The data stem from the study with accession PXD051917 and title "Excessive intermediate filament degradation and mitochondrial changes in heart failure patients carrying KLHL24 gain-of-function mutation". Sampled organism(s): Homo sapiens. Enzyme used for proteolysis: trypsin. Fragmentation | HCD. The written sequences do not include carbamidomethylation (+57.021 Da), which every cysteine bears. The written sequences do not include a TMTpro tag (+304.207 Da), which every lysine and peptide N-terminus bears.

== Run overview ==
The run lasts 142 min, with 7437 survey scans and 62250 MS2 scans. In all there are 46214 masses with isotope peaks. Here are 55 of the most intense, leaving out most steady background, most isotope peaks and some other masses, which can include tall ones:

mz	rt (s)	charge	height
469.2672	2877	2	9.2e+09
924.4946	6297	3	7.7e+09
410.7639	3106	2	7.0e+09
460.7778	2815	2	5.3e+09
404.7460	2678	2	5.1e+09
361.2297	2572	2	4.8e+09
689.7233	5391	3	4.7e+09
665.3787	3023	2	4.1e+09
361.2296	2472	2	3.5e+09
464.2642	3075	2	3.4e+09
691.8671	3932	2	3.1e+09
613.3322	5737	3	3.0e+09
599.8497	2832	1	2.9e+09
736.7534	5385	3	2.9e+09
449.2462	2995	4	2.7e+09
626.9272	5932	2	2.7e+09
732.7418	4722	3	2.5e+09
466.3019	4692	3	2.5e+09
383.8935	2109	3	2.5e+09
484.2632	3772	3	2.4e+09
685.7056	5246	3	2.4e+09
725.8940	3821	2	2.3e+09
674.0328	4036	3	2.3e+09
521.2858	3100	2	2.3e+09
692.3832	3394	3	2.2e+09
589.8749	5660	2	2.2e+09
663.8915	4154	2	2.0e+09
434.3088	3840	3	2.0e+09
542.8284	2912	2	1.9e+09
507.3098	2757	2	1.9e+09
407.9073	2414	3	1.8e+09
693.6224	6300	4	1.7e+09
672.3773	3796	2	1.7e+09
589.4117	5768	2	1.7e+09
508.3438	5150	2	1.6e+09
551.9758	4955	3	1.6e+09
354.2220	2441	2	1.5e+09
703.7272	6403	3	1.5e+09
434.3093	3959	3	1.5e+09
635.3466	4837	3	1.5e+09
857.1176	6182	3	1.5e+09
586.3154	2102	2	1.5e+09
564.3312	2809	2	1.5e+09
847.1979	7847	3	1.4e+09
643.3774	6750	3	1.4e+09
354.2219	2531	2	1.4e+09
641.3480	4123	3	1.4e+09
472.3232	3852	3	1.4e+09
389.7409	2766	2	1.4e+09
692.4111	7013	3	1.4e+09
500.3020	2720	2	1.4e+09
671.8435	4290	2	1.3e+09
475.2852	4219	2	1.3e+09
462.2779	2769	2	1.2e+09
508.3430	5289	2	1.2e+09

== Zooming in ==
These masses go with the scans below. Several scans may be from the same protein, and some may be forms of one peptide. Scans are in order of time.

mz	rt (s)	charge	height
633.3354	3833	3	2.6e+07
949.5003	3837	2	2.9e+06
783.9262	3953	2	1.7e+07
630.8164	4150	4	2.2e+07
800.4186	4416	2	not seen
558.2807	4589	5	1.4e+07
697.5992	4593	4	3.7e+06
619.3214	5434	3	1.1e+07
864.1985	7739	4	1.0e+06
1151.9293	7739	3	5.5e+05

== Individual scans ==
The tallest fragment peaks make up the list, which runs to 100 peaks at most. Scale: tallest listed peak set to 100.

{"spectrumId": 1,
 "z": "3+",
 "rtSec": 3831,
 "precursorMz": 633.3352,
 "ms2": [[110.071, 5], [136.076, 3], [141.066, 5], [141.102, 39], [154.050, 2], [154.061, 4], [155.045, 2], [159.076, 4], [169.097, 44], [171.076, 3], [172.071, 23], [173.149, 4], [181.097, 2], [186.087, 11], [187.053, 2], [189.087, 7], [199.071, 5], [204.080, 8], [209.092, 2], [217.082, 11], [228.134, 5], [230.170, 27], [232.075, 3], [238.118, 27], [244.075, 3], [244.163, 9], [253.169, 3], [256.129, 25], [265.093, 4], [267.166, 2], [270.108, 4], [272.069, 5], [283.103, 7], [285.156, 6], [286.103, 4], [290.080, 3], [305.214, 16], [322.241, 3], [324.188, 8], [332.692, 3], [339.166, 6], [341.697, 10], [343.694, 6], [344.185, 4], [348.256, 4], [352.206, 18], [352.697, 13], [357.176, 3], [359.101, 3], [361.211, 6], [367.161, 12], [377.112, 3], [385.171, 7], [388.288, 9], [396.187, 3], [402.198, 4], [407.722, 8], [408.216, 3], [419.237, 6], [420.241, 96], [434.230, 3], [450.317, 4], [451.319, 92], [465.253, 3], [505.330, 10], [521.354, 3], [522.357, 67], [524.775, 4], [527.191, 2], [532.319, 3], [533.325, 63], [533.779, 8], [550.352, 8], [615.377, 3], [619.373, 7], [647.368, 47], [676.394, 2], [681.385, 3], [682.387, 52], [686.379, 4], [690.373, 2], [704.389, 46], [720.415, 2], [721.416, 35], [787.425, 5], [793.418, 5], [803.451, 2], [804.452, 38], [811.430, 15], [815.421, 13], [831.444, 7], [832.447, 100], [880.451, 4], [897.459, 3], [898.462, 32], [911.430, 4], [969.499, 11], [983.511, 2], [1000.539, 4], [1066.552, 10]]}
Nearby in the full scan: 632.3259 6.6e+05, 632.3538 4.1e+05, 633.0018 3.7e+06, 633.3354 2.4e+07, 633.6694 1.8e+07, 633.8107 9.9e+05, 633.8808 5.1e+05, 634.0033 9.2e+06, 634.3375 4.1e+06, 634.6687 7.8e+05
ID: DINGQPASECAK [confident]
Assignments:
141.066 AS-H2O internal
141.102 PA-CO internal
159.076 AS internal
169.097 PA internal
172.071 NG internal
186.087 GQ internal
189.087 SE-CO internal
199.071 SE-H2O internal
204.080 CA-CO internal
217.082 SE internal
228.134 IN internal
232.075 CA internal
238.118 PAS-H2O internal
253.169 y(2)-NH3^2
256.129 PAS internal
272.069 EC-H2O internal
285.156 ING internal
290.080 EC internal
305.214 intact tag
341.697 y(3)^2
359.101 SEC-H2O internal
377.112 SEC internal
385.171 PASE internal
420.241 b(1)
451.319 y(1)
505.330 a(2)
522.357 y(2)
524.775 y(7)-H2O^2
533.325 b(2)
533.779 y(7)^2
619.373 a(3)
647.368 b(3)
676.394 a(4)
682.387 y(3)
686.379 b(4)-H2O
704.389 b(4)
793.418 y(4)-H2O
804.452 a(5)
811.430 y(4)
815.421 b(5)-NH3
832.447 b(5)
880.451 y(5)-H2O
898.462 y(5)
969.499 y(6)
983.511 b(7)-NH3
1000.539 b(7)
1066.552 y(7)

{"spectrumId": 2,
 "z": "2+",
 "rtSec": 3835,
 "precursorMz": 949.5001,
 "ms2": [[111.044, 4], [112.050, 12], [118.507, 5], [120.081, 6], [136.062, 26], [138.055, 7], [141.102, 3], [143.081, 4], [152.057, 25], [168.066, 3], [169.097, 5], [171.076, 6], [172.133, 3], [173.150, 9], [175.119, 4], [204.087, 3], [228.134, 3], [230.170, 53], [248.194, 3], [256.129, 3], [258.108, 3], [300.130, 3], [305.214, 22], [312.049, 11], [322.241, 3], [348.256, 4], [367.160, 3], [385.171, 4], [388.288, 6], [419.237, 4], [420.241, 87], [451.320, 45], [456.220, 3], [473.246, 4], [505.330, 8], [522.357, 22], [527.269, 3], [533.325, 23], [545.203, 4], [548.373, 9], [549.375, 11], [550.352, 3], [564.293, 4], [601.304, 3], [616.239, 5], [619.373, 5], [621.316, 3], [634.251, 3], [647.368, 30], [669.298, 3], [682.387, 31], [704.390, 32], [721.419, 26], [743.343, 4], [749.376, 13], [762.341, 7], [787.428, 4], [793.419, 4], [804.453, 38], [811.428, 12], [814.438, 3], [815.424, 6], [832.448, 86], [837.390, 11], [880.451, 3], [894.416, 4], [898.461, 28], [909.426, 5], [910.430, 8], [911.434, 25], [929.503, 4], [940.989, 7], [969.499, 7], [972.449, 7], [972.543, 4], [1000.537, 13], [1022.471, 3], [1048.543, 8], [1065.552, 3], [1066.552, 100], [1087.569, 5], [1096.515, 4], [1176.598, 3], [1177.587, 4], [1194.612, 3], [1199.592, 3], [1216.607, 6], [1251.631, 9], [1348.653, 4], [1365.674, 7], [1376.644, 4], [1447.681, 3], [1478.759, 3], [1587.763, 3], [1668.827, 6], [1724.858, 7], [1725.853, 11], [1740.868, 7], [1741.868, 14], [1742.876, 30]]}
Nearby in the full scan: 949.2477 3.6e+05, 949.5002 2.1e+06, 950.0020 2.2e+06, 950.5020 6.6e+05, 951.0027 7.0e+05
Same neutral mass as scan 1, in a different charge state and at about the same time. Recurring here: that scan's b(7), y(1), y(2), y(3), y(4), y(5), y(6) and y(7).
ID: DINGQPASECAK [confident]
Assignments:
141.102 PA-CO internal
169.097 PA internal
228.134 IN internal
256.129 PAS internal
300.130 NGQ internal
305.214 intact tag
385.171 PASE internal
420.241 b(1)
451.320 y(1)
505.330 a(2)
522.357 y(2)
533.325 b(2)
545.203 PASEC internal
616.239 PASECA internal
619.373 a(3)
647.368 b(3)
682.387 y(3)
704.390 b(4)
793.419 y(4)-H2O
804.453 a(5)
811.428 y(4)
814.438 b(5)-H2O
815.424 b(5)-NH3
832.448 b(5)
880.451 y(5)-H2O
898.461 y(5)
929.503 b(6)
940.989 p-NH3^2
969.499 y(6)
972.543 a(7)
1000.537 b(7)
1048.543 y(7)-H2O
1066.552 y(7)
1087.569 b(8)
1176.598 y(8)-H2O
1177.587 y(8)-NH3
1194.612 y(8)
1199.592 b(9)-NH3
1216.607 b(9)
1251.631 y(9)
1348.653 y(10)-NH3
1365.674 y(10)
1376.644 b(10)
1447.681 b(11)
1478.759 y(11)

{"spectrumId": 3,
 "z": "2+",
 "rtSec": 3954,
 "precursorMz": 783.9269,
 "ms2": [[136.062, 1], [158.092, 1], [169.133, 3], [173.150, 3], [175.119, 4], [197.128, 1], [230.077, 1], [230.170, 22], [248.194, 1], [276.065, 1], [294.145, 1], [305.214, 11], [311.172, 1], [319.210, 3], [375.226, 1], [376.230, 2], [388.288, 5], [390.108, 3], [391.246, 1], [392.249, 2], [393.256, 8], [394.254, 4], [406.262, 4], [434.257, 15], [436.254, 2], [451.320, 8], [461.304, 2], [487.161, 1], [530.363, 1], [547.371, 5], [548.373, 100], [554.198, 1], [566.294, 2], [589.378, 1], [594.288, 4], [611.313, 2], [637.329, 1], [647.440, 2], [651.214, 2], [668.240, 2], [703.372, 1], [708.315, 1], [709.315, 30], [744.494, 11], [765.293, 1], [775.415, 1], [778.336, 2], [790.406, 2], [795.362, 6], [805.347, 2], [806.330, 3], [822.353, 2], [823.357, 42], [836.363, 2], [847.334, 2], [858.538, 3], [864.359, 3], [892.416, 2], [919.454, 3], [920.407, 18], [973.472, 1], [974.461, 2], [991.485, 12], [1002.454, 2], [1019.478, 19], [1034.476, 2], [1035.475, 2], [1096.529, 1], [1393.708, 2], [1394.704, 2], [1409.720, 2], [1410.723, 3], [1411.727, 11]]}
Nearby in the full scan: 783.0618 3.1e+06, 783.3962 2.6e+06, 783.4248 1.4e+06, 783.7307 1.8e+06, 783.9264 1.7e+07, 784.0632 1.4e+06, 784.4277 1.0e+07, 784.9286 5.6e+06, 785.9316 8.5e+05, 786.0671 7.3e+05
ID: ECDNPVPK [confident]
Assignments:
169.133 PV-CO internal
197.128 PV internal
230.077 DN internal
276.065 CD internal
305.214 intact tag
311.172 NPV internal
390.108 CDN internal
406.262 a(1)
434.257 b(1)
451.320 y(1)
487.161 CDNP internal
530.363 y(2)-H2O
548.373 y(2)
566.294 a(2)
594.288 b(2)
647.440 y(3)
709.315 b(3)
744.494 y(4)
775.415 p-NH3^2
795.362 a(4)
805.347 b(4)-H2O
806.330 b(4)-NH3
823.357 b(4)
858.538 y(5)
892.416 a(5)
920.407 b(5)
991.485 a(6)
1002.454 b(6)-NH3
1019.478 b(6)

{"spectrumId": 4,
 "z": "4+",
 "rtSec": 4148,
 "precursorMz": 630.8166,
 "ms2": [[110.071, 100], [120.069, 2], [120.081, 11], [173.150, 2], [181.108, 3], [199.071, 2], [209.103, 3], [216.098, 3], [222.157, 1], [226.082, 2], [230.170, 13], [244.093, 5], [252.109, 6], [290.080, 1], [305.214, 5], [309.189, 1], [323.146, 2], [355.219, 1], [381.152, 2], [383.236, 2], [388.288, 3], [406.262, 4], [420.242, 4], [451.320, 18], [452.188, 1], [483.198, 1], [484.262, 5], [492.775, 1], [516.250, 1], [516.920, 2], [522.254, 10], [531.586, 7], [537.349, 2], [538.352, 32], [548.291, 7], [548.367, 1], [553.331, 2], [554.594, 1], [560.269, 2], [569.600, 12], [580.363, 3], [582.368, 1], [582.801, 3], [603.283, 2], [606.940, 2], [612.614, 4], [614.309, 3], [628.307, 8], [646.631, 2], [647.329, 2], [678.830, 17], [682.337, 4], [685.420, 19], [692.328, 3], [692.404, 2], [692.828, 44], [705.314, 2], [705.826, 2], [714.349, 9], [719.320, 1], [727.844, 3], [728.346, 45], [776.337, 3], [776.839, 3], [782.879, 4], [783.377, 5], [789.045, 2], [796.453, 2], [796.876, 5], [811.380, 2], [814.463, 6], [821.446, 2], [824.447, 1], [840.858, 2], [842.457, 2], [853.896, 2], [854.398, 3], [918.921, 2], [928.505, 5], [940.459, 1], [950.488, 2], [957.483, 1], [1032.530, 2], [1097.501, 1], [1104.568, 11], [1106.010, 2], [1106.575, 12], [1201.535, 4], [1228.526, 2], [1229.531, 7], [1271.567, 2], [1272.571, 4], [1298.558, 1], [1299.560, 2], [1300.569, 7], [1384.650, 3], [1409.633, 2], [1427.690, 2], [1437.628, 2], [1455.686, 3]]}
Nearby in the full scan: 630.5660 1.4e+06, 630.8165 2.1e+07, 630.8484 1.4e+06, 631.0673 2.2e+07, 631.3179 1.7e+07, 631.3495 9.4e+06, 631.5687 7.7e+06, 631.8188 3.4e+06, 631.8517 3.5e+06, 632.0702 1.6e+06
ID: TFREEQCEAHNEFSK [confident]
Assignments:
110.071 immonium H
120.081 immonium F
181.108 AH-CO internal
209.103 AH internal
216.098 NE-CO internal
226.082 NE-H2O internal
244.093 NE internal
252.109 HN internal
290.080 CE internal
305.214 intact tag
323.146 AHN internal
355.219 b(3)^2
381.152 HNE internal
406.262 b(1)
451.320 y(1)
452.188 EAHN internal
484.262 b(5)^2
531.586 b(10)^3
538.352 y(2)
548.291 b(6)^2
553.331 b(2)
569.600 b(11)^3
612.614 b(12)^3
628.307 b(7)^2
685.420 y(3)
692.404 b(3)-NH3
692.828 b(8)^2
728.346 b(9)^2
796.453 y(4)-H2O
796.876 b(10)^2
814.463 y(4)
821.446 b(4)-NH3
853.896 b(11)^2
854.398 b(11)^2+i
928.505 y(5)
950.488 b(5)-NH3
1384.650 b(8)
1427.690 a(9)
1455.686 b(9)

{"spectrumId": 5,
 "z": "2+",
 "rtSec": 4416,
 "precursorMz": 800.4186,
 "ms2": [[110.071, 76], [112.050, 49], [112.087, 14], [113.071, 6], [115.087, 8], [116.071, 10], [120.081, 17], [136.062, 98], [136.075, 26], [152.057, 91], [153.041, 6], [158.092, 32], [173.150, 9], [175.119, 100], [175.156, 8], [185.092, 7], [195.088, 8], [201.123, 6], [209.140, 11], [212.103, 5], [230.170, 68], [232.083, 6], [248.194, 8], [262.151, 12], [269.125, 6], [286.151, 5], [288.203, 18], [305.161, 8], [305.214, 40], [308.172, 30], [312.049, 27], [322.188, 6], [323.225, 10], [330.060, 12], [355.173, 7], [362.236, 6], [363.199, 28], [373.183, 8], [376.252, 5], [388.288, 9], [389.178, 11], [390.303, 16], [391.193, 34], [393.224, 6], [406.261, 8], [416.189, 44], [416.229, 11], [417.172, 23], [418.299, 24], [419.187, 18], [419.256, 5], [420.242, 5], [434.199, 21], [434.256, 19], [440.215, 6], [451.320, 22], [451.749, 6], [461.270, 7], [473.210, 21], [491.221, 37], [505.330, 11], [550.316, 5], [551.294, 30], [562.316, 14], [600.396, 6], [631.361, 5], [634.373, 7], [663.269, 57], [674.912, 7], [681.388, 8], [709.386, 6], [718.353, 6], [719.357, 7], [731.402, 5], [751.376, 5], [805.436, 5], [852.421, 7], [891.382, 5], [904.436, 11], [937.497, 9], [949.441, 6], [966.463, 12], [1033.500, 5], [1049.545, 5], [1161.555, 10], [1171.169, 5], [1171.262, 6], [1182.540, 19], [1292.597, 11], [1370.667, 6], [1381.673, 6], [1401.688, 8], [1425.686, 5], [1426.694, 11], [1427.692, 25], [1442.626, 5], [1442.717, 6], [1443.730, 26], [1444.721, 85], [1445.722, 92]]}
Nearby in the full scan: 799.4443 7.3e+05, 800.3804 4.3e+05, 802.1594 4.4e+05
ID: ISENTAEGTAFR [confident]
Assignments:
112.087 immonium R-NH3
120.081 immonium F
158.092 y(1)-NH3
175.119 y(1)
305.161 y(2)-NH3
305.214 intact tag
322.188 y(2)
390.303 a(1)
393.224 y(3)
418.299 b(1)
505.330 b(2)
551.294 y(5)
634.373 b(3)
751.376 y(7)
852.421 y(8)
949.441 y(9)-NH3
966.463 y(9)
1049.545 b(7)
1182.540 y(11)

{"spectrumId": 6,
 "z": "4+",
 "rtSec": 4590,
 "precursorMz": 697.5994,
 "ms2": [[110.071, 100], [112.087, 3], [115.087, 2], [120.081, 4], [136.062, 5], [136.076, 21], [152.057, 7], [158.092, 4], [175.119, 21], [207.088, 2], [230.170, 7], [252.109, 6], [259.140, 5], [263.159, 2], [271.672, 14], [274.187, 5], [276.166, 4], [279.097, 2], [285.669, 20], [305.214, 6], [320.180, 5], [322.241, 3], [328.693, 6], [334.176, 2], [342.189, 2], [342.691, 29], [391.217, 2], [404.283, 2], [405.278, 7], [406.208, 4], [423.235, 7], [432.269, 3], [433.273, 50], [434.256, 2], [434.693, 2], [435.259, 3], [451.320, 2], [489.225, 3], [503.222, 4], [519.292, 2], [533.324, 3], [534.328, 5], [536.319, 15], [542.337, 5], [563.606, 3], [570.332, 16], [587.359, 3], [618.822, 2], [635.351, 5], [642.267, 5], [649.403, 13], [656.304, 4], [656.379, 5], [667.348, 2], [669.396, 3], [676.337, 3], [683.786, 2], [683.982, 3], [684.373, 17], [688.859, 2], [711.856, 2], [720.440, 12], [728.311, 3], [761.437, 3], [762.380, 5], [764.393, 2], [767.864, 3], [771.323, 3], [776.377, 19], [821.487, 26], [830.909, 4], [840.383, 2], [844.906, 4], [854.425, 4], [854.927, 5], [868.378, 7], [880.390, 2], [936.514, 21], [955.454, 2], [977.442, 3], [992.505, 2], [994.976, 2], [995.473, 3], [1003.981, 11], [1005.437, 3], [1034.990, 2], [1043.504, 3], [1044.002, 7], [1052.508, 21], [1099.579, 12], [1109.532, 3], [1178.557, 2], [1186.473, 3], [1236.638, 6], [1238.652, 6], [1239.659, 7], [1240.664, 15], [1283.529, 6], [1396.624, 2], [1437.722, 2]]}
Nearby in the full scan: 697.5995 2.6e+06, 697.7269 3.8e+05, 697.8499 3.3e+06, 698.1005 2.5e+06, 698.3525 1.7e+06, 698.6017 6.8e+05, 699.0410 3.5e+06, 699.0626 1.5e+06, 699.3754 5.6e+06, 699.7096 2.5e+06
ID: QHNPPSDRDAEHYDTAILFTR [confident]
Assignments:
110.071 immonium H
112.087 immonium R-NH3
120.081 immonium F
136.076 immonium Y
158.092 y(1)-NH3
175.119 y(1)
252.109 HN internal
259.140 y(2)-NH3
276.166 y(2)
279.097 YD internal
285.669 b(2)^2
305.214 intact tag
334.176 b(3)-NH3^2
342.691 b(3)^2
391.217 b(4)^2
405.278 a(1)
406.208 y(3)-NH3
423.235 y(3)
433.273 b(1)
519.292 y(4)-NH3
536.319 y(4)
542.337 a(2)
563.606 b(12)^3
570.332 b(2)
618.822 b(8)^2
649.403 y(5)
656.304 b(14)^3
656.379 a(3)
667.348 b(3)-NH3
676.337 b(9)^2
684.373 b(3)
711.856 b(10)^2
720.440 y(6)
767.864 b(11)-NH3^2
776.377 b(11)^2
821.487 y(7)
844.906 b(12)^2
854.425 y(14)^2
854.927 y(14)^2+i
936.514 y(8)
955.454 y(16)^2
994.976 y(17)-H2O^2
995.473 y(17)-NH3^2
1003.981 y(17)^2
1043.504 y(18)-H2O^2
1044.002 y(18)-NH3^2
1052.508 y(18)^2
1099.579 y(9)
1109.532 y(19)^2
1236.638 b(8)

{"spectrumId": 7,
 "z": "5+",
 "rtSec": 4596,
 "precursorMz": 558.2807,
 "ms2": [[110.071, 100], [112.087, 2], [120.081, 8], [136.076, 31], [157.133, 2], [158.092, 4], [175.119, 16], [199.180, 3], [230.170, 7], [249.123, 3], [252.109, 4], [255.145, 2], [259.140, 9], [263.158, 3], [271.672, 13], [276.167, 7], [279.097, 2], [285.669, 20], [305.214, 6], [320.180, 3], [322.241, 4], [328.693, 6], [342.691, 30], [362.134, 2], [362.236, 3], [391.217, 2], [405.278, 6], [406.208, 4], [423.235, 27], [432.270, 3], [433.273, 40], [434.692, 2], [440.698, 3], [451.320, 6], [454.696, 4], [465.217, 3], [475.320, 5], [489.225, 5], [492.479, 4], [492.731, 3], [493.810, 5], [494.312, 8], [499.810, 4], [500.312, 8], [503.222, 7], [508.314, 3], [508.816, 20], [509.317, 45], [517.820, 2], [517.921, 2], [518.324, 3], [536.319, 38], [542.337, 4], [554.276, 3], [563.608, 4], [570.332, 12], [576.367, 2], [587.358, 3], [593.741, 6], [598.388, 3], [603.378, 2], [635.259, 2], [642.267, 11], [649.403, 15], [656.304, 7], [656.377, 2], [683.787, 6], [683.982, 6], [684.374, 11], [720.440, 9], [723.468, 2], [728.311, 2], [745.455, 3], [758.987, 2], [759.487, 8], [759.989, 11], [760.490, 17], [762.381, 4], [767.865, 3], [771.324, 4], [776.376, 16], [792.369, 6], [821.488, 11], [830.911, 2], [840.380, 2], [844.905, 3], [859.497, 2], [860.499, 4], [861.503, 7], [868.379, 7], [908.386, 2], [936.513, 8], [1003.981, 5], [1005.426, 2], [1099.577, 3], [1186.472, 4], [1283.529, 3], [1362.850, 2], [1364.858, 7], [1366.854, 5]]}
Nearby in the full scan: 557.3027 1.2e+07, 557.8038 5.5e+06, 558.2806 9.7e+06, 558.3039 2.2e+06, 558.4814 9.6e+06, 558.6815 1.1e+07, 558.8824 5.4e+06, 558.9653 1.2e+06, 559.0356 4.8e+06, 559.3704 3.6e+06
Same neutral mass as scan 6, at another charge and at about the same time. Recurring here: that scan's y(3), y(4), y(5), y(6), y(7), y(8), y(9) and y(17)^2.
ID: QHNPPSDRDAEHYDTAILFTR [confident]
Assignments:
110.071 immonium H
112.087 immonium R-NH3
120.081 immonium F
136.076 immonium Y
158.092 y(1)-NH3
175.119 y(1)
249.123 FT internal
252.109 HN internal
259.140 y(2)-NH3
276.167 y(2)
279.097 YD internal
285.669 b(2)^2
305.214 intact tag
342.691 b(3)^2
391.217 b(4)^2
405.278 a(1)
406.208 y(3)-NH3
423.235 y(3)
433.273 b(1)
517.921 b(11)^3
536.319 y(4)
542.337 a(2)
563.608 b(12)^3
570.332 b(2)
649.403 y(5)
656.304 b(14)^3
656.377 a(3)
684.374 b(3)
720.440 y(6)
767.865 b(11)-NH3^2
776.376 b(11)^2
821.488 y(7)
844.905 b(12)^2
936.513 y(8)
1003.981 y(17)^2
1099.577 y(9)

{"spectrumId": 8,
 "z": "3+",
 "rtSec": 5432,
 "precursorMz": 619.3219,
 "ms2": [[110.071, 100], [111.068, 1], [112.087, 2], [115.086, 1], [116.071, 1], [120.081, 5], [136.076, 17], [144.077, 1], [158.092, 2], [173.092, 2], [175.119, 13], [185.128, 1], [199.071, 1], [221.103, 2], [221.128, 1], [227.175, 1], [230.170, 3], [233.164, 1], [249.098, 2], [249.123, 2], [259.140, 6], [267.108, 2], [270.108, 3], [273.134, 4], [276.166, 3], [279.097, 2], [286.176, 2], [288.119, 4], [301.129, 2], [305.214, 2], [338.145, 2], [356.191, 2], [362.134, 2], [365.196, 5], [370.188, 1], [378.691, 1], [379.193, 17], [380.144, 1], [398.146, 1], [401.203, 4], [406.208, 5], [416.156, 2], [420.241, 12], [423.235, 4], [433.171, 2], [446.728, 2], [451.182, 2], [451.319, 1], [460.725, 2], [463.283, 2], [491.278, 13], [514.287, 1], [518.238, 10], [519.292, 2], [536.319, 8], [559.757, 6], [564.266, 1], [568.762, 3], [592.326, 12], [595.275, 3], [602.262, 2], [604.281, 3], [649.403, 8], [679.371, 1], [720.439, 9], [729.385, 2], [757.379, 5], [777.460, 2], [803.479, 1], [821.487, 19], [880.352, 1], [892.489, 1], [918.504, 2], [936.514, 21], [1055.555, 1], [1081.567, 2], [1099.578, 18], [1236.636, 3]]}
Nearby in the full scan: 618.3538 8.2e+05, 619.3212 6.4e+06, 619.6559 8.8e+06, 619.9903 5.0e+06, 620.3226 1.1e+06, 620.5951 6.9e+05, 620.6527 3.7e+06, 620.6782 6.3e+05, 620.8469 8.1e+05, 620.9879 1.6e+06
Against scan 7, the neutral mass is about 931.42 Da lighter. The peaks in common include scan 7's y(2), y(3), y(4), y(5), y(6), y(7), y(8) and y(9). Shifted by that mass, divided by the ion's charge: scan 7's b(12)^2 to 379.193 (b(4)^2 here).
ID: DAEHYDTAILFTR [confident]
Assignments:
110.071 immonium H
112.087 immonium R-NH3
120.081 immonium F
136.076 immonium Y
158.092 y(1)-NH3
173.092 TA internal
175.119 y(1)
185.128 AI internal
221.128 FT-CO internal
227.175 IL internal
249.098 EH-H2O internal
249.123 FT internal
259.140 y(2)-NH3
267.108 EH internal
270.108 DTA-H2O internal
273.134 HY-CO internal
276.166 y(2)
279.097 YD internal
286.176 TAI internal
288.119 DTA internal
301.129 HY internal
305.214 intact tag
338.145 AEH internal
362.134 YDT-H2O internal
370.188 b(4)-H2O^2
379.193 b(4)^2
380.144 YDT internal
401.203 DTAI internal
406.208 y(3)-NH3
416.156 HYD internal
420.241 b(1)
423.235 y(3)
451.182 YDTA internal
460.725 b(5)^2
463.283 a(2)
491.278 b(2)
518.238 b(6)^2
519.292 y(4)-NH3
536.319 y(4)
559.757 b(7)-H2O^2
568.762 b(7)^2
592.326 a(3)
595.275 b(8)-H2O^2
604.281 b(8)^2
649.403 y(5)
720.439 y(6)
729.385 a(4)
757.379 b(4)
803.479 y(7)-H2O
821.487 y(7)
918.504 y(8)-H2O
936.514 y(8)
1081.567 y(9)-H2O
1099.578 y(9)
1236.636 y(10)

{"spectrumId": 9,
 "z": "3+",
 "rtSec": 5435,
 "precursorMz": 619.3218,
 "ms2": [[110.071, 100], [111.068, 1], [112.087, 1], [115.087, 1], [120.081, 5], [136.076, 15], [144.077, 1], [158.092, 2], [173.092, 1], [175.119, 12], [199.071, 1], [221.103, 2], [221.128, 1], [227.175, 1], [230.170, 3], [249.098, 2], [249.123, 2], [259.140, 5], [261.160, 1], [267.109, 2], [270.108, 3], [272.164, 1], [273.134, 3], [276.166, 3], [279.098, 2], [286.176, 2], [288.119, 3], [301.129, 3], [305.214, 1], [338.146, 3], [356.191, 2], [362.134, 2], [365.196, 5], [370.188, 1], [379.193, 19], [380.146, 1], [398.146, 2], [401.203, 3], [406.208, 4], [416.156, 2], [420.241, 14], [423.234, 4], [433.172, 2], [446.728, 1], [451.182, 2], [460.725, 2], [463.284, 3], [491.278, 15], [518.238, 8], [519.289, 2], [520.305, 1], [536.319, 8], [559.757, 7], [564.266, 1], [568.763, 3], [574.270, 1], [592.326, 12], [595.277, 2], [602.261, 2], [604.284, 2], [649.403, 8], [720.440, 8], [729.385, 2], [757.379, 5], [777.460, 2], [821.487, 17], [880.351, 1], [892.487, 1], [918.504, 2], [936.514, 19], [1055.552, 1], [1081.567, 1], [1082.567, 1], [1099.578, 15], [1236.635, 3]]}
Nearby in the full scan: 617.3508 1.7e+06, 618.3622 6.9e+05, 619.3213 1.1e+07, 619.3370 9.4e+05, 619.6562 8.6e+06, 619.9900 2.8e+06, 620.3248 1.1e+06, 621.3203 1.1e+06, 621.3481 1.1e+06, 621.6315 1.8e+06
The same precursor as scan 8 and at about the same time. Shared peaks include scan 8's y(3), y(4), y(5), y(6), y(7), y(8), y(9) and y(10).
ID: DAEHYDTAILFTR [confident]
Assignments:
110.071 immonium H
112.087 immonium R-NH3
120.081 immonium F
136.076 immonium Y
158.092 y(1)-NH3
173.092 TA internal
175.119 y(1)
221.128 FT-CO internal
227.175 IL internal
249.098 EH-H2O internal
249.123 FT internal
259.140 y(2)-NH3
261.160 LF internal
267.109 EH internal
270.108 DTA-H2O internal
273.134 HY-CO internal
276.166 y(2)
279.098 YD internal
286.176 TAI internal
288.119 DTA internal
301.129 HY internal
305.214 intact tag
338.146 AEH internal
362.134 YDT-H2O internal
370.188 b(4)-H2O^2
379.193 b(4)^2
380.146 YDT internal
401.203 DTAI internal
406.208 y(3)-NH3
416.156 HYD internal
420.241 b(1)
423.234 y(3)
451.182 YDTA internal
460.725 b(5)^2
463.284 a(2)
491.278 b(2)
518.238 b(6)^2
519.289 y(4)-NH3
536.319 y(4)
559.757 b(7)-H2O^2
568.763 b(7)^2
592.326 a(3)
595.277 b(8)-H2O^2
604.284 b(8)^2
649.403 y(5)
720.440 y(6)
729.385 a(4)
757.379 b(4)
821.487 y(7)
918.504 y(8)-H2O
936.514 y(8)
1081.567 y(9)-H2O
1082.567 y(9)-H2O+i
1099.578 y(9)
1236.635 y(10)

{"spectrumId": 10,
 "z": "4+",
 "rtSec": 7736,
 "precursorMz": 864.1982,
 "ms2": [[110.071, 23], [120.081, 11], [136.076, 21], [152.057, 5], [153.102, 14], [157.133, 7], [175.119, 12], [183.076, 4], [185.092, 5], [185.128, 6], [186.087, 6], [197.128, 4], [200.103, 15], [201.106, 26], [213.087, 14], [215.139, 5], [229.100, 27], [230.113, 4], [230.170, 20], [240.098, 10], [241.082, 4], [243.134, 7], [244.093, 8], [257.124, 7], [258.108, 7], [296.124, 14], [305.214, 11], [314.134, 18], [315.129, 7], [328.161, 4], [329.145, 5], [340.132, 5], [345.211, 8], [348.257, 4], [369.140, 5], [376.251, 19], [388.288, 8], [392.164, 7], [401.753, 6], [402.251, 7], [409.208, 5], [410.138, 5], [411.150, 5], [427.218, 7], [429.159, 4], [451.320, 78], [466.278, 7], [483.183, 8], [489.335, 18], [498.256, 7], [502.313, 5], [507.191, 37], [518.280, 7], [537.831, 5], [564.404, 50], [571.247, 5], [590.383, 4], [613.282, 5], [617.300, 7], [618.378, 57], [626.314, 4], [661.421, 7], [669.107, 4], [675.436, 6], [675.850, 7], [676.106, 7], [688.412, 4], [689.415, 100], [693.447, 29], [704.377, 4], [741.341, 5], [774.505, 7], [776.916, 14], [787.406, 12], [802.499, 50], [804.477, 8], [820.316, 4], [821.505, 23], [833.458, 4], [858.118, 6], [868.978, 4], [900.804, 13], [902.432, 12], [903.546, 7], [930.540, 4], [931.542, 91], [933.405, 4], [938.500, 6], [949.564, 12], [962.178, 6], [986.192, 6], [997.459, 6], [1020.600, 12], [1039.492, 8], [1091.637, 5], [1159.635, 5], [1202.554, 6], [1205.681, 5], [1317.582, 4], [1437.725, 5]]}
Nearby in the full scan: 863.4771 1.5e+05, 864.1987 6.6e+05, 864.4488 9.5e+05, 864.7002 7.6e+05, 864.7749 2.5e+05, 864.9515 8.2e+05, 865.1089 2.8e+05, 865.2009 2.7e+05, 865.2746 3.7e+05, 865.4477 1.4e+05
ID: ALEALEPMYDPDTLAQDANAAQQELK [confident]
Assignments:
136.076 immonium Y
157.133 AL-CO internal
185.092 DP-CO internal
185.128 AL internal
186.087 AN internal
197.128 TL-H2O internal
200.103 AQ internal
201.106 PM-CO internal
213.087 DP internal
215.139 TL internal
229.100 PM internal
230.113 QE-CO internal
240.098 QE-H2O internal
243.134 LE internal
244.093 QD internal
257.124 QQ internal
258.108 QE internal
296.124 PDT-H2O internal
305.214 intact tag
314.134 PDT internal
315.129 AQD internal
328.161 AQQ internal
348.257 a(1)
376.251 b(1)
392.164 PMY internal
402.251 y(4)-H2O^2
410.138 MYD internal
427.218 PDTL internal
429.159 DPDT internal
451.320 y(1)
466.278 y(5)-H2O^2
489.335 b(2)
498.256 PDTLA internal
507.191 PMYD internal
564.404 y(2)
590.383 a(3)
618.378 b(3)
626.314 PDTLAQ internal
661.421 a(4)
675.436 y(3)-H2O
689.415 b(4)
693.447 y(3)
774.505 a(5)
787.406 y(12)-NH3^2
802.499 b(5)
804.477 y(4)-NH3
821.505 y(4)
903.546 a(6)
931.542 b(6)
949.564 y(5)
1020.600 y(6)
1091.637 y(7)
1159.635 b(8)
1205.681 y(8)
1437.725 b(10)

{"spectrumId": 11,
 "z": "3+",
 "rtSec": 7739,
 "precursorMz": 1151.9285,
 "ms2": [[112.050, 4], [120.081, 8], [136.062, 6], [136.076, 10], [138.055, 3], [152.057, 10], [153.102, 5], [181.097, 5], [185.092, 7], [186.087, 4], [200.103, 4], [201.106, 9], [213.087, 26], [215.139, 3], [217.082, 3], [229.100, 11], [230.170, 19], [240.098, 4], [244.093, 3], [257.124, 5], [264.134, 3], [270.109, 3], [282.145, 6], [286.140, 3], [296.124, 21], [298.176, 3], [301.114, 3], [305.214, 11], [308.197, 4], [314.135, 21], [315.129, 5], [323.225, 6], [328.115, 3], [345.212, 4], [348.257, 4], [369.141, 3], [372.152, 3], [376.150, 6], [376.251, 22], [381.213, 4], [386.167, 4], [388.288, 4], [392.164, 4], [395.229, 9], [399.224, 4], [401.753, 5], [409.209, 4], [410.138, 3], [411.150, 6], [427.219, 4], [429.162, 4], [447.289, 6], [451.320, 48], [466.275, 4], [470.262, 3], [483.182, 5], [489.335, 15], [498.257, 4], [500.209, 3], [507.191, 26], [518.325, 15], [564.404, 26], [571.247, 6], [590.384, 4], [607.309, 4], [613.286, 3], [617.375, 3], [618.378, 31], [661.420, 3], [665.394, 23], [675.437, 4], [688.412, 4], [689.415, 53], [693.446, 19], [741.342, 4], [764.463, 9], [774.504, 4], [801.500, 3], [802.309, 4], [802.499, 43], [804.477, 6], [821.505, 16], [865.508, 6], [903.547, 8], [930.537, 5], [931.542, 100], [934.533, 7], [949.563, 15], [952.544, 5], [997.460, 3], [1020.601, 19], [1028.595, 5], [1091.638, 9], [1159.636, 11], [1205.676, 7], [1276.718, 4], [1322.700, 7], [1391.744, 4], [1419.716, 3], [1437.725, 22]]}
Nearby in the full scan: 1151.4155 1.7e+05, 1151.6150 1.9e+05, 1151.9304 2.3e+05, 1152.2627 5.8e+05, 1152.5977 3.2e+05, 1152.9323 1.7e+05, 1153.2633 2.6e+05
The same neutral mass as scan 10, in a different charge state and at about the same time. Shared peaks include that scan's y(1), y(2), y(3), y(4), y(5), y(6), y(7) and y(8).
ID: ALEALEPMYDPDTLAQDANAAQQELK [confident]
Assignments:
136.076 immonium Y
185.092 DP-CO internal
186.087 AN internal
200.103 AQ internal
201.106 PM-CO internal
213.087 DP internal
215.139 TL internal
217.082 DT internal
229.100 PM internal
244.093 QD internal
257.124 QQ internal
296.124 PDT-H2O internal
301.114 DAN internal
305.214 intact tag
314.135 PDT internal
315.129 AQD internal
328.115 DPD internal
348.257 a(1)
372.152 DANA internal
376.150 YDP internal
376.251 b(1)
386.167 QQE internal
392.164 PMY internal
410.138 MYD internal
427.219 PDTL internal
429.162 DPDT internal
451.320 y(1)
466.275 y(5)-H2O^2
489.335 b(2)
498.257 PDTLA internal
507.191 PMYD internal
564.404 y(2)
590.384 a(3)
618.378 b(3)
661.420 a(4)
675.437 y(3)-H2O
689.415 b(4)
693.446 y(3)
774.504 a(5)
802.499 b(5)
804.477 y(4)-NH3
821.505 y(4)
903.547 a(6)
931.542 b(6)
949.563 y(5)
1020.601 y(6)
1028.595 b(7)
1091.638 y(7)
1159.636 b(8)
1205.676 y(8)
1276.718 y(9)
1322.700 b(9)
1391.744 y(10)
1419.716 b(10)-H2O
1437.725 b(10)

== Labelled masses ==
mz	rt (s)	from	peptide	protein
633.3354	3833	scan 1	DINGQPASECAK	ADAMTS1
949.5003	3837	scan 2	DINGQPASECAK	ADAMTS1
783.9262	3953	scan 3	ECDNPVPK	ADAMTS1
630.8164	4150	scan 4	TFREEQCEAHNEFSK	ADAMTS1
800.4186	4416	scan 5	ISENTAEGTAFR	PCDHB10 (or a close relative)
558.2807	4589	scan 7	QHNPPSDRDAEHYDTAILFTR	ADAMTS1
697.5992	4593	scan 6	QHNPPSDRDAEHYDTAILFTR	ADAMTS1
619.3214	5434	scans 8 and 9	DAEHYDTAILFTR	ADAMTS1
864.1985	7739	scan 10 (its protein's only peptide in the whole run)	ALEALEPMYDPDTLAQDANAAQQELK	GTF3C3 (rests on one peptide)
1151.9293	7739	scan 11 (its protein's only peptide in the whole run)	ALEALEPMYDPDTLAQDANAAQQELK	GTF3C3 (rests on one peptide)

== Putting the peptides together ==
- Scans 1, 2, 3, 4, 6, 7, 8 and 9: 5 peptides of A disintegrin and metalloproteinase with thrombospondin motifs 1 (ADAMTS1, Q9UHI8). These scans cover residues 338-358, 585-592, 620-634 and 883-894 of its 967 residues.